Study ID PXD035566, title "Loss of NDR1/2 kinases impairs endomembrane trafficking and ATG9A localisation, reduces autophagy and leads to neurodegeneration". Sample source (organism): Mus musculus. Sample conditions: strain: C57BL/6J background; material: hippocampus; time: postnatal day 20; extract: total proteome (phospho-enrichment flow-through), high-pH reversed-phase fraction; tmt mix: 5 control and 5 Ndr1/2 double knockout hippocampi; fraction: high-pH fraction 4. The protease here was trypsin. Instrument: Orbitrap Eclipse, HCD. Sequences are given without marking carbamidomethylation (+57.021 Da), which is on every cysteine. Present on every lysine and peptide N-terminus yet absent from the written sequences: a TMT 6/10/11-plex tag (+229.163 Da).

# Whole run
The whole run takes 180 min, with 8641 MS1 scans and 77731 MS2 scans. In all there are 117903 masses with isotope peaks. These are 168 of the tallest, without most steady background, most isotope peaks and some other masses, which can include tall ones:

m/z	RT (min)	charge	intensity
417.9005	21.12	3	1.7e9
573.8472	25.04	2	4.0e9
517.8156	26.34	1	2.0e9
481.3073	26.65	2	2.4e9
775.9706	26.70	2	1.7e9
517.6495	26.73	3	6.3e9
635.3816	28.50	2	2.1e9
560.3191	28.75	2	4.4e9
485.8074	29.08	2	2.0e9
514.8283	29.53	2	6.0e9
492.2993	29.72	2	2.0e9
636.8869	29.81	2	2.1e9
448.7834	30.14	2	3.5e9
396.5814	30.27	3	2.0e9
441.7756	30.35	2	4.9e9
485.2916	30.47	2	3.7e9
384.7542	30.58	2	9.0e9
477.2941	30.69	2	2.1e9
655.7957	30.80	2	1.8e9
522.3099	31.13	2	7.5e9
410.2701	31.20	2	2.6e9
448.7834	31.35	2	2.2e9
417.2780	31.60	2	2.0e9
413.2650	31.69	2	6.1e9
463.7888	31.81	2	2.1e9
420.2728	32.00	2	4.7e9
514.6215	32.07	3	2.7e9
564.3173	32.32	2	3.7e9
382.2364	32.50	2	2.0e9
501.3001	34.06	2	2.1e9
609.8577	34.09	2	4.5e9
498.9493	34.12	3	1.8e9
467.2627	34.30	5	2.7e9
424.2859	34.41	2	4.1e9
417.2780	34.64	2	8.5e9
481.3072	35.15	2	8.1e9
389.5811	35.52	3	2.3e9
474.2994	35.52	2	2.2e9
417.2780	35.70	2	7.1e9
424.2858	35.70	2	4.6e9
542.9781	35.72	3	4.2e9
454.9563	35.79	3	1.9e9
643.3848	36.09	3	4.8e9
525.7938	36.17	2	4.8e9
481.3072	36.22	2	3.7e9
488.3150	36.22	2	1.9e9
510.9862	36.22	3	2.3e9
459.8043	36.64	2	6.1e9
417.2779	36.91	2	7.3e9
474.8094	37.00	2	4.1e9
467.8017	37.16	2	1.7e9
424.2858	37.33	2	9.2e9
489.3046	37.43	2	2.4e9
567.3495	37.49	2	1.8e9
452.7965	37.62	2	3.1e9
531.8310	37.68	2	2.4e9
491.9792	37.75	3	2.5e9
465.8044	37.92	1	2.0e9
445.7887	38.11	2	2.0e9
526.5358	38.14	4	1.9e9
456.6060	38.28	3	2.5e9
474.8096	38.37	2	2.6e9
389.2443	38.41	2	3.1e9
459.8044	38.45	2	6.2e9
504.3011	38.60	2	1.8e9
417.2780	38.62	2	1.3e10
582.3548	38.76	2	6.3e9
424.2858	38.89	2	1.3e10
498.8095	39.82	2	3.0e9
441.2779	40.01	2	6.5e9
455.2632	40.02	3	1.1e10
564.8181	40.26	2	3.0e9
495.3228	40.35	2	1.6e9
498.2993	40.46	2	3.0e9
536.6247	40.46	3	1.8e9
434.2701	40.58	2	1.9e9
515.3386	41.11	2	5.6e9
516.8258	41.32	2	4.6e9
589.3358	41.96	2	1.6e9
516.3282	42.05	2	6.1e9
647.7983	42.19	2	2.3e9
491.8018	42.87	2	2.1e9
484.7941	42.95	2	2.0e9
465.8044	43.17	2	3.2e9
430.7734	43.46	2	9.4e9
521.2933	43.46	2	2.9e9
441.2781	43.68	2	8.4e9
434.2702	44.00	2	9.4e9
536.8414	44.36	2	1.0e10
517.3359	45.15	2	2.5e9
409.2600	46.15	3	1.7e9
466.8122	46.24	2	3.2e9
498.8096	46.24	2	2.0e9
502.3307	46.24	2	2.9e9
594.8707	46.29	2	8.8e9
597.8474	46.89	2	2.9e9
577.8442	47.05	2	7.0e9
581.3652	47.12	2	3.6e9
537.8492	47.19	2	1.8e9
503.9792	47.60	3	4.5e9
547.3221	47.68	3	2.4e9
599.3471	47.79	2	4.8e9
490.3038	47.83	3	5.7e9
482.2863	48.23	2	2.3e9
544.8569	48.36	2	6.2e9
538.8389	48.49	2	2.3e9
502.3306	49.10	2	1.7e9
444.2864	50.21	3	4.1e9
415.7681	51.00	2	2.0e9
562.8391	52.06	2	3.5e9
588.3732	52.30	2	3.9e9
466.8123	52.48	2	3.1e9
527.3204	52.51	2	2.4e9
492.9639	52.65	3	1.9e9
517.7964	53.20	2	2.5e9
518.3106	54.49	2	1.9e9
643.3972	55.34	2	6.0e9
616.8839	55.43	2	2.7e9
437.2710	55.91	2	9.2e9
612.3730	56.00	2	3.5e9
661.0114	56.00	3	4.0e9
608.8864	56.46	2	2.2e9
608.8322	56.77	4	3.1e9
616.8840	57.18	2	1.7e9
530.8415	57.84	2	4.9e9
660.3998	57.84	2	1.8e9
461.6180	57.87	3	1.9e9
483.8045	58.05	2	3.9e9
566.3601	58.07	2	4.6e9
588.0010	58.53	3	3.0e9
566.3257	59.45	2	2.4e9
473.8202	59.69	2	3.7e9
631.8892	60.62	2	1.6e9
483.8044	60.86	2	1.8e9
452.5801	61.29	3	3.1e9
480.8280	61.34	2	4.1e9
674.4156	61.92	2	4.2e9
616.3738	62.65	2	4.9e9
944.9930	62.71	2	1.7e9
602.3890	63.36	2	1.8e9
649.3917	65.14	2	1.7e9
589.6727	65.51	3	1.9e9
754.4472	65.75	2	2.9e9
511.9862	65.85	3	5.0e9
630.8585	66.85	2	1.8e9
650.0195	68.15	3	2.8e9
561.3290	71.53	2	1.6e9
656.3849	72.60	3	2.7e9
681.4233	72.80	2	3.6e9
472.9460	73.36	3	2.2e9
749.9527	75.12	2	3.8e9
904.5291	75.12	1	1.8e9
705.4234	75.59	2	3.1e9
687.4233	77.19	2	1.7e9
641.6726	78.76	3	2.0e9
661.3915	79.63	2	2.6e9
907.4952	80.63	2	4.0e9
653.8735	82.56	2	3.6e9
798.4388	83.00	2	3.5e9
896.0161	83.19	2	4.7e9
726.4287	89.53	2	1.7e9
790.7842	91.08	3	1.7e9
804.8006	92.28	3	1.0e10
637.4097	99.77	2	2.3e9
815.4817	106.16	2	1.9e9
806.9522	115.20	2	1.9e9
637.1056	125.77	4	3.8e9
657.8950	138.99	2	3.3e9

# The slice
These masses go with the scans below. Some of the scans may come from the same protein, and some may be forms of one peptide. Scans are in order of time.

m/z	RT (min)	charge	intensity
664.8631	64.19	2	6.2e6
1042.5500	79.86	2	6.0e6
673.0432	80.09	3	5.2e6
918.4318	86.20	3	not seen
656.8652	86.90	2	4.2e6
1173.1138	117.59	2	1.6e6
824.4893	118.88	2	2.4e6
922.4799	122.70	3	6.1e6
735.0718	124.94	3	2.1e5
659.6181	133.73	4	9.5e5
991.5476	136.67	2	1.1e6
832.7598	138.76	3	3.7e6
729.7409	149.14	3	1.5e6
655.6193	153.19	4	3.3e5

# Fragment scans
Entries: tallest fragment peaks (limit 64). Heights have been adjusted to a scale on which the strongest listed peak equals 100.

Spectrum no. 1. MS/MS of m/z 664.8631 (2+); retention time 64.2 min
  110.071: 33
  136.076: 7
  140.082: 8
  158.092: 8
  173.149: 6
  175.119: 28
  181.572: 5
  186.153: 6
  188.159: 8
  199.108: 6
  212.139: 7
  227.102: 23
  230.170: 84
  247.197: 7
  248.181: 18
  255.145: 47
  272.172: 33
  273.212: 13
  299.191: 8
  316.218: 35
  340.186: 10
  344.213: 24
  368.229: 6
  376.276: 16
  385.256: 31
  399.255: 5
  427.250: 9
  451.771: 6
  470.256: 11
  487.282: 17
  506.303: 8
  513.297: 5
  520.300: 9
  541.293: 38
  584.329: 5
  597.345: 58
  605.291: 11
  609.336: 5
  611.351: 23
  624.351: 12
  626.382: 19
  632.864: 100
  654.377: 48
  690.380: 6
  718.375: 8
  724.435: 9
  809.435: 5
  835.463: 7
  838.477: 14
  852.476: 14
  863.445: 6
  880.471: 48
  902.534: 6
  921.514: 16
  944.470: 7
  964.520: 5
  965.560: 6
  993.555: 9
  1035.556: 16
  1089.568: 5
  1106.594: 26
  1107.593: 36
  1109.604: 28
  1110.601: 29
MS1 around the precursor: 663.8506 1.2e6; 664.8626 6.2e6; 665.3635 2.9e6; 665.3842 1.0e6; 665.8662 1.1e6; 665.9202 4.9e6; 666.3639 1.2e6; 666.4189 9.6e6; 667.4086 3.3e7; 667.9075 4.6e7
Top hit: NM[Oxidation]NLPEIPR (99%)
Matched peaks:
175.119,y1
272.172,y2
385.256,y3
611.351,y5
724.435,y6
838.477,y7
344.213,b1
605.291,b3
718.375,b4
944.470,b6
158.092,y1-NH3
255.145,y2-NH3
368.229,y3-NH3
921.514,y8-CH4SO
427.250,b2-CH4SO
541.293,b3-CH4SO
654.377,b4-CH4SO
880.471,b6-CH4SO
993.555,b7-CH4SO
316.218,a1
690.380,a4
632.864,precursor-CH4SO^2+
340.186,internal LPE
230.170,whole tag

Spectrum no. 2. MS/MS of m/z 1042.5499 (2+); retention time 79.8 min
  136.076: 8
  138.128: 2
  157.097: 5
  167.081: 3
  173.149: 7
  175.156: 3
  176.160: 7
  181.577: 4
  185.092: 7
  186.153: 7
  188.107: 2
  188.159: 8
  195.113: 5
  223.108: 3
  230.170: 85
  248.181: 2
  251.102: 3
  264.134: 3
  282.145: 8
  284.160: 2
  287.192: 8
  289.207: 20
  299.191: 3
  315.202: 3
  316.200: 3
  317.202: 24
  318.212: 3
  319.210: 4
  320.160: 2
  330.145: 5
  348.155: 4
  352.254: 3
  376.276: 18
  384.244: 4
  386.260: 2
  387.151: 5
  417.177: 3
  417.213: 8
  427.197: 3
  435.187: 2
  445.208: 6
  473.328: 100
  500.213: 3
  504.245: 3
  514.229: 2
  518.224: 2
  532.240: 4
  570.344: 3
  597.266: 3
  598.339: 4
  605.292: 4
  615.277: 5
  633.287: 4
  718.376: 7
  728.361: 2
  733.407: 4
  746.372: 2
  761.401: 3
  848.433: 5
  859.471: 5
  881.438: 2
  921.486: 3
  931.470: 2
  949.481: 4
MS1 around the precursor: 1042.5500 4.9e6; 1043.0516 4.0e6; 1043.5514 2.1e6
Top hit: SPPSYSTLYPSSDPK (99%)
Matched peaks:
376.276,y1
473.328,y2
859.471,y6
317.202,b1
598.339,b4
761.401,b5
848.433,b6
949.481,b7
570.344,y3-H2O
931.470,b7-H2O
289.207,a1
386.260,a2
733.407,a5
921.486,a7
157.097,internal PS-CO
167.081,internal PS-H2O
185.092,internal PS
195.113,internal PP
223.108,internal SY-CO
251.102,internal SY
264.134,internal PPS-H2O
282.145,internal PPS
330.145,internal PSY-H2O
348.155,internal PSY
387.151,internal PSSD
435.187,internal PSYS
445.208,internal PPSY
532.240,internal PPSYS
633.287,internal PPSYST
136.076,imm Y
230.170,whole tag

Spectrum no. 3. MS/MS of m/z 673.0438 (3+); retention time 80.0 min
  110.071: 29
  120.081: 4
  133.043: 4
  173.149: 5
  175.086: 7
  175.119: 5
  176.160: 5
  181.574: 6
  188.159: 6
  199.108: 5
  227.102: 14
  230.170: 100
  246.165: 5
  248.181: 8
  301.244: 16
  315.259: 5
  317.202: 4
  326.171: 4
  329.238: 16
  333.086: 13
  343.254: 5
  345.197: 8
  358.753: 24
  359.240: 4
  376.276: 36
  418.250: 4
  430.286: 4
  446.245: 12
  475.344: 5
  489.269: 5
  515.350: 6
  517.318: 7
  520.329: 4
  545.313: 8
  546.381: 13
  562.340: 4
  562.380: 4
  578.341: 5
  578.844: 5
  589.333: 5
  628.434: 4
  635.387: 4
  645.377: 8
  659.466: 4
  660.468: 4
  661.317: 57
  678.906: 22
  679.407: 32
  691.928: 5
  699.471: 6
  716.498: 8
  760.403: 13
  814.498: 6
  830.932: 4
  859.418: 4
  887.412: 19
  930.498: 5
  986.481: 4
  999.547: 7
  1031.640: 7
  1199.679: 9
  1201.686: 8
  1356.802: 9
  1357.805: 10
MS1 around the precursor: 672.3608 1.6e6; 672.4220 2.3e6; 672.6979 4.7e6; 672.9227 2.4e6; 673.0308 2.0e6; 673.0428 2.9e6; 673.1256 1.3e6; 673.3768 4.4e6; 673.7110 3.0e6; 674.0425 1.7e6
Top hit: VCGDPEVTVDALRK (99%)
Matched peaks:
376.276,y1
716.498,y4
358.753,y4^2+
1031.640,y7
1356.802,y10
678.906,y10^2+
329.238,b1
489.269,b2
661.317,b4
887.412,b6
986.481,b7
515.350,y2-NH3
628.434,y3-NH3
699.471,y4-NH3
814.498,y5-NH3
301.244,a1
859.418,a6
326.171,internal PEV
333.086,internal CGD
133.043,imm C(cam)
230.170,whole tag
679.407,y10^2+ iso1
1357.805,y10 iso1

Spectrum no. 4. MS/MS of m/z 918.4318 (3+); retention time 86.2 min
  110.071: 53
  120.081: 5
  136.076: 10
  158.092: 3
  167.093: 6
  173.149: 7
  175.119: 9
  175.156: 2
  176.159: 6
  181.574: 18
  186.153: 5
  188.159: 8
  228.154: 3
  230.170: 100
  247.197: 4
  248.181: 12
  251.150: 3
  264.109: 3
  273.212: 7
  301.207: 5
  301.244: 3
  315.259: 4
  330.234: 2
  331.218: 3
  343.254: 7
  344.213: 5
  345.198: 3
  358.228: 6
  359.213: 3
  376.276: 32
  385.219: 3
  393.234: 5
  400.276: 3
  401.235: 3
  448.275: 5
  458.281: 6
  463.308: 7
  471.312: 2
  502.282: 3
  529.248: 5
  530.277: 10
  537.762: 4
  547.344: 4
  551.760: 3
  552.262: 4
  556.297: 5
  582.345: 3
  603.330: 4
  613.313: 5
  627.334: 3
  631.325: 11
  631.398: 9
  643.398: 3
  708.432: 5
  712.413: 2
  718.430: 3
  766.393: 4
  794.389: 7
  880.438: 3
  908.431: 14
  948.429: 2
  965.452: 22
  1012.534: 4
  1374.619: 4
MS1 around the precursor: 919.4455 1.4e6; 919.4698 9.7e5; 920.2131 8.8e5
Top hit: NGETYNGHLVSCDNWM[Oxidation]NINLR via the M+1 peak (75%); or NGETYNGHLVSCDNW[Oxidation]MNINLR via the M+1 peak (15%)
Matched peaks (first sequence):
175.119,y1
344.213,b1
401.235,b2
530.277,b3
631.325,b4
794.389,b5
908.431,b6
965.452,b7
551.760,b8^2+
158.092,y1-NH3
385.219,y3-NH3
712.413,y6-CH4SO
1012.534,y8-CH4SO
1374.619,y11-CH4SO
613.313,b4-H2O
948.429,b7-NH3
502.282,a3
603.330,a4
766.393,a5
880.438,a6
110.071,imm H
136.076,imm Y
230.170,whole tag
552.262,b8^2+ iso1

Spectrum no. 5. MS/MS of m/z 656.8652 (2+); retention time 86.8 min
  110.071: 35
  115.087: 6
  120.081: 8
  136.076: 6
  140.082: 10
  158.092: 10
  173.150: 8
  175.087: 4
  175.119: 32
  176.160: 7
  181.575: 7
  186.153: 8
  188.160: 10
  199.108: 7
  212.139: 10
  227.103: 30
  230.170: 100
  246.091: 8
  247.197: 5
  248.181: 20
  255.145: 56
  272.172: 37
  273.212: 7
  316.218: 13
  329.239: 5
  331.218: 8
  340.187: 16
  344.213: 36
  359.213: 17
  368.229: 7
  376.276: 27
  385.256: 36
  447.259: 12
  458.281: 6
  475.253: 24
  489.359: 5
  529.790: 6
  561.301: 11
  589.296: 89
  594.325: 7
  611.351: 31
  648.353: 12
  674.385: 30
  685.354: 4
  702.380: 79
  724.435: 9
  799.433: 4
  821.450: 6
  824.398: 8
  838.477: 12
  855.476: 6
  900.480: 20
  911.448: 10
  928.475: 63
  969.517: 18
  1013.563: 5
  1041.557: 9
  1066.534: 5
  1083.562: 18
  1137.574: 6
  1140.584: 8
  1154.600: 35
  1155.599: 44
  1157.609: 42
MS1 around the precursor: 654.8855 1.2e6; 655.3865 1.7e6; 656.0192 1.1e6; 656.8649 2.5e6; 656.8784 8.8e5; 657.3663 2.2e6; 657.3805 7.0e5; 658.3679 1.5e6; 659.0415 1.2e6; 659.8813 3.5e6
Against scan 1, this peptide measures about 16.00 Da lighter. Shared peaks include that scan's b1, y1, y2, y3, y5, y6 and y7. Shifted by that mass: that scan's b3 to 589.296, b4 to 702.380, b6 to 928.475.
Top hit: NMNLPEIPR (99%)
Matched peaks:
175.119,y1
272.172,y2
385.256,y3
611.351,y5
724.435,y6
838.477,y7
969.517,y8
344.213,b1
475.253,b2
589.296,b3
702.380,b4
799.433,b5
928.475,b6
1041.557,b7
158.092,y1-NH3
255.145,y2-NH3
368.229,y3-NH3
594.325,y5-NH3
821.450,y7-NH3
685.354,b4-NH3
911.448,b6-NH3
316.218,a1
447.259,a2
561.301,a3
674.385,a4
900.480,a6
1013.563,a7
648.353,precursor-NH3^2+
199.108,internal PE-CO
227.103,internal PE
246.091,internal MN
340.187,internal LPE
230.170,whole tag

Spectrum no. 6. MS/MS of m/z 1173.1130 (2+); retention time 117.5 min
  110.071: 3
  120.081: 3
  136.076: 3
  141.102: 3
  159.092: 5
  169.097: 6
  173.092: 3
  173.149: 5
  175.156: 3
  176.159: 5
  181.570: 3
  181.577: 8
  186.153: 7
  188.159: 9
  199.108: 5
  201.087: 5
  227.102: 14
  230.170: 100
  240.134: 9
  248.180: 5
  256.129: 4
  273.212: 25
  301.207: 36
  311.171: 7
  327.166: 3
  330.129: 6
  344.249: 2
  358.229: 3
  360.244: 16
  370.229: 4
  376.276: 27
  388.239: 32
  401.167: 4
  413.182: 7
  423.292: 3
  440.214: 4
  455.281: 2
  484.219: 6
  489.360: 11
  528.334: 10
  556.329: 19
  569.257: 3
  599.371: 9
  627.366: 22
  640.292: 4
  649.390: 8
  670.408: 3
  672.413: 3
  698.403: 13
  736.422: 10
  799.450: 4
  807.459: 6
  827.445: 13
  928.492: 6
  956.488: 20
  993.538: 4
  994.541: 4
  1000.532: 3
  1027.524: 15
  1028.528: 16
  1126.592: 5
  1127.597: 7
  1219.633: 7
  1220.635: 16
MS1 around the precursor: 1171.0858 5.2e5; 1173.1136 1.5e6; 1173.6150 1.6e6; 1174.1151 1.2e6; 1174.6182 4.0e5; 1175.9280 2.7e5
Top hit: ASPAAAEEAVPEWASCLK (99%)
Matched peaks:
376.276,y1
489.360,y2
649.390,y3
736.422,y4
807.459,y5
993.538,y6
1219.633,y8
301.207,b1
388.239,b2
556.329,b4
627.366,b5
698.403,b6
827.445,b7
956.488,b8
1027.524,b9
1126.592,b10
370.229,b2-H2O
273.212,a1
360.244,a2
528.334,a4
599.371,a5
670.408,a6
799.450,a7
928.492,a8
141.102,internal PA-CO
169.097,internal PA
173.092,internal AE-CO
199.108,internal PE-CO
201.087,internal AE
227.102,internal PE
240.134,internal PAA
256.129,internal SPA
311.171,internal PAAA
327.166,internal SPAA
330.129,internal AEE
401.167,internal AAEE
413.182,internal PEW
440.214,internal PAAAE
484.219,internal PEWA
569.257,internal PAAAEE
159.092,imm W
230.170,whole tag
994.541,y6 iso1
1028.528,b9 iso1

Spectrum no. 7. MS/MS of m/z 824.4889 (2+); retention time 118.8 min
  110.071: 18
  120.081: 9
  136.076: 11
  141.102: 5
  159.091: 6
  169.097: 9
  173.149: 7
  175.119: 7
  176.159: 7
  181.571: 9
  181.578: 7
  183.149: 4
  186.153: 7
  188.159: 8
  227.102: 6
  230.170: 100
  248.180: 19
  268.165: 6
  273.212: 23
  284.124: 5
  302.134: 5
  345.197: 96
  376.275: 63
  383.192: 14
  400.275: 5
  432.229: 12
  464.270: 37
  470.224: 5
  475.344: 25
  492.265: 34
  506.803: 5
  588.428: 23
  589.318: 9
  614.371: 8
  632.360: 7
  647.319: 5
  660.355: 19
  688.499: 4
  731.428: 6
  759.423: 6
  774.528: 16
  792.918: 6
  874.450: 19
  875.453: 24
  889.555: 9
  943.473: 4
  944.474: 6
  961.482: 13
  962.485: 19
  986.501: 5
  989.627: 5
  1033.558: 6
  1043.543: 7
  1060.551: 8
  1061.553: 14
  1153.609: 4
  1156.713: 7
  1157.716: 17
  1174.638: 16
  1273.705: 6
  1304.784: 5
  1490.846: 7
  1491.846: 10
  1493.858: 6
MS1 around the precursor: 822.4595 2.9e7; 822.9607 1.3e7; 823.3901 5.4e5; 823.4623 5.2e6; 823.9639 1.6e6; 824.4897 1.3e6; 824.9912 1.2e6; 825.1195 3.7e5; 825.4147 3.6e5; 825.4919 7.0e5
Top hit: DFPAVDSVLVK (99%)
Matched peaks:
376.275,y1
475.344,y2
588.428,y3
774.528,y5
889.555,y6
1156.713,y9
345.197,b1
492.265,b2
589.318,b3
660.355,b4
759.423,b5
874.450,b6
961.482,b7
1060.551,b8
943.473,b7-H2O
464.270,a2
632.360,a4
731.428,a5
141.102,internal PA-CO
169.097,internal PA
268.165,internal PAV
284.124,internal VDS-H2O
302.134,internal VDS
383.192,internal PAVD
470.224,internal PAVDS
120.081,imm F
230.170,whole tag

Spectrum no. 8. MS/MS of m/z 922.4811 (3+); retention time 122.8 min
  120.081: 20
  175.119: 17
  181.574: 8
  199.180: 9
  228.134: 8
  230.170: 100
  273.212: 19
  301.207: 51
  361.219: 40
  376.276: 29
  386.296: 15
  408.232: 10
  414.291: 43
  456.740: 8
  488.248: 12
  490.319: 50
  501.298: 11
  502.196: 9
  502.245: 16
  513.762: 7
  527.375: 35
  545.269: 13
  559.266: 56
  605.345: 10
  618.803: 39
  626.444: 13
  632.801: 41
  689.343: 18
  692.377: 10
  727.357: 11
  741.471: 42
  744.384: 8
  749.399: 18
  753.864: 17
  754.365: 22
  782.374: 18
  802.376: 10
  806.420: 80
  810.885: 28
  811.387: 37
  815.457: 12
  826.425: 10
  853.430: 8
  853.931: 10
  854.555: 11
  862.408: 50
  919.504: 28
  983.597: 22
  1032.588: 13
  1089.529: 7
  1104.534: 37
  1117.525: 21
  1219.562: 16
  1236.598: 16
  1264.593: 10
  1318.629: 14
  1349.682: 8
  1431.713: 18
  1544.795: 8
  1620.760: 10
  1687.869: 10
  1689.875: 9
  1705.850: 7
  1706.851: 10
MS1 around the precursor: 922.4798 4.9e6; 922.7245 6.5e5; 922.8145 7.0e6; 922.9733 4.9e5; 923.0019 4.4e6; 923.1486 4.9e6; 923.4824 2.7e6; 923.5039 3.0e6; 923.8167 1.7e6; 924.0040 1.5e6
Top hit: RDENVCNFLEGGLLIGGSDNK (99%)
Matched peaks:
376.276,y1
490.319,y2
605.345,y3
692.377,y4
749.399,y5
806.420,y6
919.504,y7
1032.588,y8
501.298,b2
744.384,b4
502.245,b6^2+
1117.525,b7
559.266,b7^2+
1264.593,b8
632.801,b8^2+
689.343,b9^2+
753.864,b10^2+
782.374,b11^2+
1620.760,b12
810.885,b12^2+
727.357,b4-NH3
826.425,b5-NH3
802.376,b12-NH3^2+
1089.529,a7
1236.598,a8
228.134,internal GGL
120.081,imm F
230.170,whole tag
754.365,b10^2+ iso1
811.387,b12^2+ iso1
Probable second peptide in the scan: AILVDLEPGTMDSVR, 2+, precursor 923.00. Ions: y1 175.119, y3 361.219, b2 414.291, b3 527.375, b4 626.444, b5 741.471, b6 854.555, y8 862.408, b7 983.597, y10 1104.534, y11 1219.562, y12 1318.629, y13 1431.713, y14 1544.795

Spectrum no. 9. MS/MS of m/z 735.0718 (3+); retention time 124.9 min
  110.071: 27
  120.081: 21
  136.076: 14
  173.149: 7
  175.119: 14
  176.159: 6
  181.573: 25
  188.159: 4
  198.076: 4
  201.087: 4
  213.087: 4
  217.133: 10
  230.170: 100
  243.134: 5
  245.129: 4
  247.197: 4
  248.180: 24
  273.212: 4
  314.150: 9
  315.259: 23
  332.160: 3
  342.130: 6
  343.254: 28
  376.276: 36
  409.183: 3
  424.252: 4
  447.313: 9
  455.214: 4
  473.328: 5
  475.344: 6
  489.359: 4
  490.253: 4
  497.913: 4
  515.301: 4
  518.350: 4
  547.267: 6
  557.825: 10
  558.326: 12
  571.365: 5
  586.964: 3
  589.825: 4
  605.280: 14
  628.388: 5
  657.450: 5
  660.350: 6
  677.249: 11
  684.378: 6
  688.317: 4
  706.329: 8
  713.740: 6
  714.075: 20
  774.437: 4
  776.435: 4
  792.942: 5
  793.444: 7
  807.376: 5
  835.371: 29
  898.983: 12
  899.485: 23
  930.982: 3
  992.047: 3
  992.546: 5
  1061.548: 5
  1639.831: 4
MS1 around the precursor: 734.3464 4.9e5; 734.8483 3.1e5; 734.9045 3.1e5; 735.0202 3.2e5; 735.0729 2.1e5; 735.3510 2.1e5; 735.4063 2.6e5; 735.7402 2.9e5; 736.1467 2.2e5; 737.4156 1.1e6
Top hit: IPDEIIDM[Oxidation]VREEAAK (99%)
Matched peaks:
376.276,y1
447.313,y2
518.350,y3
776.435,y5
589.825,y8^2+
930.982,y14^2+
343.254,b1
684.378,b4
557.825,y8-CH4SO^2+
898.983,y14-CH4SO^2+
315.259,a1
713.740,precursor-CH4SO^3+
230.170,whole tag
558.326,y8-CH4SO^2+ iso1
899.485,y14-CH4SO^2+ iso1

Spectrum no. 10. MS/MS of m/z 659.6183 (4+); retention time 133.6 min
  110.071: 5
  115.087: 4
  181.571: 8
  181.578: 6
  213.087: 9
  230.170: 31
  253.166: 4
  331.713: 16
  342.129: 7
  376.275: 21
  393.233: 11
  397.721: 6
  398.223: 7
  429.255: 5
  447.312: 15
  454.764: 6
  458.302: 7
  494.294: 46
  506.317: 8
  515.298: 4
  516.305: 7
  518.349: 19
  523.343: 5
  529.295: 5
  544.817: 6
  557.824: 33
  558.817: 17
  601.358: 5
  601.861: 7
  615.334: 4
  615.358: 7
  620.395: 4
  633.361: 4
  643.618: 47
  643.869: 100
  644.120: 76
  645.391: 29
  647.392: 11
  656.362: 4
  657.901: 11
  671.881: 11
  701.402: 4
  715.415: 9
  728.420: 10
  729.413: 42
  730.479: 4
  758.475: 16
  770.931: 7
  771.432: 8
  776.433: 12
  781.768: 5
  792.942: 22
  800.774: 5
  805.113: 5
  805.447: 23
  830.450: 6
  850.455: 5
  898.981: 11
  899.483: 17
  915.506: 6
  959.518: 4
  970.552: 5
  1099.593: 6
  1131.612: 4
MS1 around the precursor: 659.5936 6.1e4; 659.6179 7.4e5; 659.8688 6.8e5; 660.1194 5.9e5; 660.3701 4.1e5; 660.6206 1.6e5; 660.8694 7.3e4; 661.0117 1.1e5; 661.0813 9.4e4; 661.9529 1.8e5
Relative to scan 9, this peptide measures about 432.25 Da heavier. The peaks in common include scan 9's y1, y2, y3 and y5.
Top hit: YLRIPDEIIDM[Oxidation]VREEAAK (99%)
Matched peaks:
376.275,y1
447.312,y2
518.349,y3
647.392,y4
776.433,y5
516.305,y7^2+
393.233,b1
506.317,b2
331.713,b3^2+
494.294,b6^2+
558.817,b7^2+
615.358,b8^2+
729.413,b10^2+
915.506,y6-NH3
645.391,b3-NH3
758.475,b4-NH3
970.552,b6-NH3
1099.593,b7-NH3
643.618,precursor-CH4SO^4+
342.129,internal PDE
230.170,whole tag
643.869,precursor-CH4SO^4+ iso1
644.120,precursor-CH4SO^4+ iso2

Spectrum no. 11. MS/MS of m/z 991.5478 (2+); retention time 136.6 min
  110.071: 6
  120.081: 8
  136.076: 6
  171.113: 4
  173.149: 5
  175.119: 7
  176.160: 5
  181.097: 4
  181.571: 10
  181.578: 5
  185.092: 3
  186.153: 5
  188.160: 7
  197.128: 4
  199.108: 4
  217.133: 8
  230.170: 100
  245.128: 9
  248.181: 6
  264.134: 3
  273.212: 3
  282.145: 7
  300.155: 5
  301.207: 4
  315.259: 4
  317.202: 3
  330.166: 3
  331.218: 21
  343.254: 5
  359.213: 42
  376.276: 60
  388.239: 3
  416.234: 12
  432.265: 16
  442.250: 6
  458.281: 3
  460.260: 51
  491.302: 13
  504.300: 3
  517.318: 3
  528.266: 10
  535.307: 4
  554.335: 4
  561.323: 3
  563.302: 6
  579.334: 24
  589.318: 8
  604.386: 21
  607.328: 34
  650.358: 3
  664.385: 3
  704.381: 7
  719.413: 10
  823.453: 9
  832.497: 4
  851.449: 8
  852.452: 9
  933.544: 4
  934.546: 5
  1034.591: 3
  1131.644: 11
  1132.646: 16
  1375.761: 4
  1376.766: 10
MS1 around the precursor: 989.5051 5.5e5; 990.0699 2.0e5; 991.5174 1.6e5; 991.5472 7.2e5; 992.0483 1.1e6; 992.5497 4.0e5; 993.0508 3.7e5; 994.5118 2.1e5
Top hit: ETFPFPTTLDIDK (99%)
Matched peaks:
376.276,y1
491.302,y2
604.386,y3
719.413,y4
832.497,y5
933.544,y6
1034.591,y7
1131.644,y8
1375.761,y10
359.213,b1
460.260,b2
607.328,b3
704.381,b4
851.449,b5
442.250,b2-H2O
589.318,b3-H2O
331.218,a1
432.265,a2
579.334,a3
823.453,a5
171.113,internal PT-CO
181.097,internal PT-H2O
199.108,internal PT
217.133,internal FP-CO
245.128,internal FP
282.145,internal PTT-H2O
300.155,internal PTT
330.166,internal TLD
528.266,internal PTTLD
120.081,imm F
230.170,whole tag
852.452,b5 iso1
934.546,y6 iso1

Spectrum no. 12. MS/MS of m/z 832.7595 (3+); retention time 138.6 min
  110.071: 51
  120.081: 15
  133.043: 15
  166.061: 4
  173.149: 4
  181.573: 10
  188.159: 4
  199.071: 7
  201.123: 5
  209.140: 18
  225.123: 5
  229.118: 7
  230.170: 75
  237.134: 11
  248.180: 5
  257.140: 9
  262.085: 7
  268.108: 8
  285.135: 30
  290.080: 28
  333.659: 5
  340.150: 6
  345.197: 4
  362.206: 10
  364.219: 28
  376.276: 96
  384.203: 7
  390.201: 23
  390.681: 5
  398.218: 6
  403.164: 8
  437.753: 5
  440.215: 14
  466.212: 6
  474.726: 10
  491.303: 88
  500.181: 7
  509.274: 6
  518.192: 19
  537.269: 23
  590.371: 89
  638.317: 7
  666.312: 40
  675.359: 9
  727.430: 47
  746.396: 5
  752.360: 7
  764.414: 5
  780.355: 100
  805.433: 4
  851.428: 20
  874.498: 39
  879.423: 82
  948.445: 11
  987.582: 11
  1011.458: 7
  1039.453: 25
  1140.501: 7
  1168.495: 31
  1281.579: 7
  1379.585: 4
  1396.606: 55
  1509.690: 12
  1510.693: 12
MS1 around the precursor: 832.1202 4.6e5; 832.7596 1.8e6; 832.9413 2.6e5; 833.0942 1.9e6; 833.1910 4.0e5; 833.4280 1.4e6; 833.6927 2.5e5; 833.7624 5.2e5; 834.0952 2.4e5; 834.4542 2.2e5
Top hit: CFENVCELDLIFHVDK (99%)
Matched peaks:
376.276,y1
491.303,y2
590.371,y3
727.430,y4
364.219,y4^2+
874.498,y5
437.753,y5^2+
987.582,y6
390.201,b1
537.269,b2
666.312,b3
780.355,b4
879.423,b5
1039.453,b6
1168.495,b7
1281.579,b8
1396.606,b9
1509.690,b10
1379.585,b9-NH3
362.206,a1
509.274,a2
638.317,a3
752.360,a4
851.428,a5
1011.458,a6
1140.501,a7
201.123,internal LD-CO
209.140,internal HV-CO
229.118,internal LD
237.134,internal HV
257.140,internal FH-CO
262.085,internal CE-CO
285.135,internal FH
290.080,internal CE
384.203,internal FHV
398.218,internal IFH
403.164,internal CEL
518.192,internal CELD
110.071,imm H
120.081,imm F
133.043,imm C(cam)
230.170,whole tag
1510.693,b10 iso1

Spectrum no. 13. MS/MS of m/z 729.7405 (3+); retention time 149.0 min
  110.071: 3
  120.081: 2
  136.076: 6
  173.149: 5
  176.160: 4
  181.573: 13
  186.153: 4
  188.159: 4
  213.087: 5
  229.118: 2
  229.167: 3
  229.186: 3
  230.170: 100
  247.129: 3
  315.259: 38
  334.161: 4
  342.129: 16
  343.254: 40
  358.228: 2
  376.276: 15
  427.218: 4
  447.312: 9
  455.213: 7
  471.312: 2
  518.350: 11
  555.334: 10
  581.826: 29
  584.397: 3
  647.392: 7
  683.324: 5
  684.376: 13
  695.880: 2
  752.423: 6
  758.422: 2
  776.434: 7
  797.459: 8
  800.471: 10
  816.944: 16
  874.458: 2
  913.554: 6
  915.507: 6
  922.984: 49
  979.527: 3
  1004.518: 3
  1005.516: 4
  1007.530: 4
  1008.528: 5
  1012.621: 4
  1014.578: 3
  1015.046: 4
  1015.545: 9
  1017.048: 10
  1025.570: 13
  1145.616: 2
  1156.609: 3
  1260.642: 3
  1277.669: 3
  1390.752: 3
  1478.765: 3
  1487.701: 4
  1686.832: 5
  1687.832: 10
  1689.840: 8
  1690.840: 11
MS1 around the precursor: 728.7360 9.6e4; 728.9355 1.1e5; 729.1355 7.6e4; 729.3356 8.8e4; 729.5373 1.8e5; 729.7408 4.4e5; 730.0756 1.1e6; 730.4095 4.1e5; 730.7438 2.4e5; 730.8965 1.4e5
Compared with scan 9, this peptide measures about 15.99 Da lighter. Recurring here: scan 9's b1, b4, y1, y2, y3 and y5. Moved by the same mass, divided by the ion's charge: that scan's y8^2+ to 581.826, y14^2+ to 922.984.
Top hit: IPDEIIDMVREEAAK (99%)
Matched peaks:
376.276,y1
447.312,y2
518.350,y3
647.392,y4
776.434,y5
581.826,y8^2+
1277.669,y9
1390.752,y10
695.880,y10^2+
752.423,y11^2+
816.944,y12^2+
874.458,y13^2+
922.984,y14^2+
343.254,b1
555.334,b3
684.376,b4
797.459,b5
1025.570,b7
1156.609,b8
758.422,y5-H2O
915.507,y6-NH3
1014.578,y7-NH3
1145.616,y8-NH3
1260.642,y9-NH3
315.259,a1
213.087,internal PD
229.118,internal ID
342.129,internal PDE
455.213,internal PDEI
683.324,internal PDEIID
230.170,whole tag

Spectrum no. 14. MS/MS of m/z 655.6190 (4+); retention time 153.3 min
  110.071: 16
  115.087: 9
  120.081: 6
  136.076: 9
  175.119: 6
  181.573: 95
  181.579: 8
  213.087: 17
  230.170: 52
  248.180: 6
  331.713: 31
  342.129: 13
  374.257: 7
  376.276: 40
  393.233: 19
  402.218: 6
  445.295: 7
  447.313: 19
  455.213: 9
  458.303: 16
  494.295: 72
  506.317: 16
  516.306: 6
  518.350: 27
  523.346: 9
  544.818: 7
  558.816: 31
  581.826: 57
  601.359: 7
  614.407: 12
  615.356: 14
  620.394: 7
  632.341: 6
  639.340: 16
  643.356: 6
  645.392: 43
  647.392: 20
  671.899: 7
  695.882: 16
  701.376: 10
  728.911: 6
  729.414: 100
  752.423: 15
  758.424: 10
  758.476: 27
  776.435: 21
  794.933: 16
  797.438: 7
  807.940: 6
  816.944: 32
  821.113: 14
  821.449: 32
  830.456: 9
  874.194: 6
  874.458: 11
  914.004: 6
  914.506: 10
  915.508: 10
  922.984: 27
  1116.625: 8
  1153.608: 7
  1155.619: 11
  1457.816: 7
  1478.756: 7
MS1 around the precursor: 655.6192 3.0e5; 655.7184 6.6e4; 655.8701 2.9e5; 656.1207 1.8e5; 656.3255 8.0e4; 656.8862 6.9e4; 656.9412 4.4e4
Compared with scan 10, the neutral mass is about 16.00 Da lighter. Recurring here: scan 10's b8^2+, b10^2+, y1, y2, y3, y4, y5 and y7^2+.
Top hit: YLRIPDEIIDMVREEAAK (99%)
Matched peaks:
376.276,y1
447.313,y2
518.350,y3
647.392,y4
776.435,y5
516.306,y7^2+
581.826,y8^2+
639.340,y9^2+
695.882,y10^2+
752.423,y11^2+
816.944,y12^2+
874.458,y13^2+
922.984,y14^2+
393.233,b1
506.317,b2
331.713,b3^2+
494.295,b6^2+
1116.625,b7
558.816,b7^2+
615.356,b8^2+
671.899,b9^2+
1457.816,b10
729.414,b10^2+
794.933,b11^2+
701.376,b15^3+
758.424,y5-H2O
915.508,y6-NH3
807.940,y12-H2O^2+
645.392,b3-NH3
758.476,b4-NH3
914.004,b13-NH3^2+
213.087,internal PD
342.129,internal PDE
455.213,internal IPDE
136.076,imm Y
230.170,whole tag
914.506,b13-NH3^2+ iso1

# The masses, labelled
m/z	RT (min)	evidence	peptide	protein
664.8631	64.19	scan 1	NM[Oxidation]NLPEIPR	Ap3s1
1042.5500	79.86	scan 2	SPPSYSTLYPSSDPK	Synpo
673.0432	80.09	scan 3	VCGDPEVTVDALRK	Hectd3
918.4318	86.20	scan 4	NGETYNGHLVSCDNWM[Oxidation]NINLR via the M+1 peak (site uncertain)	Lsm4
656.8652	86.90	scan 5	NMNLPEIPR	Ap3s1
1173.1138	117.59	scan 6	ASPAAAEEAVPEWASCLK	Synpo
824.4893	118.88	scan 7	DFPAVDSVLVK	Hectd3
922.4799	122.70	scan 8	RDENVCNFLEGGLLIGGSDNK	Ap3s1
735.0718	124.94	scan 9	IPDEIIDM[Oxidation]VREEAAK	Lsm4
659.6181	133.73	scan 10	YLRIPDEIIDM[Oxidation]VREEAAK	Lsm4
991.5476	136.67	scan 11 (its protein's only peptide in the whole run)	ETFPFPTTLDIDK	Small membrane A-kinase anchor protein (Q9CPS8) (rests on one peptide)
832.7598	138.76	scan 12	CFENVCELDLIFHVDK	Ap3s1
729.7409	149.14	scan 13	IPDEIIDMVREEAAK	Lsm4
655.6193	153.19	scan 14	YLRIPDEIIDMVREEAAK	Lsm4

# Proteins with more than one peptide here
- Scans 1, 5, 8 and 12: 3 peptides of AP-3 complex subunit sigma-1 (Ap3s1, Q9DCR2). These scans cover residues 42-62, 100-115 and 167-175 of its 193 residues.
- Scans 2 and 6: 2 peptides of Synaptopodin (Synpo, Q8CC35). These scans cover residues 567-581 and 671-688 of its 929 residues.
- Scans 3 and 7: 2 peptides of E3 ubiquitin-protein ligase HECTD3 (Hectd3, Q3U487). These scans cover residues 637-647 and 743-756 of its 861 residues.
- Scans 4, 9, 10, 13 and 14: 3 peptides of U6 snRNA-associated Sm-like protein LSm4 (Lsm4, Q9QXA5). These scans cover residues 21-41 and 68-85 of its 137 residues.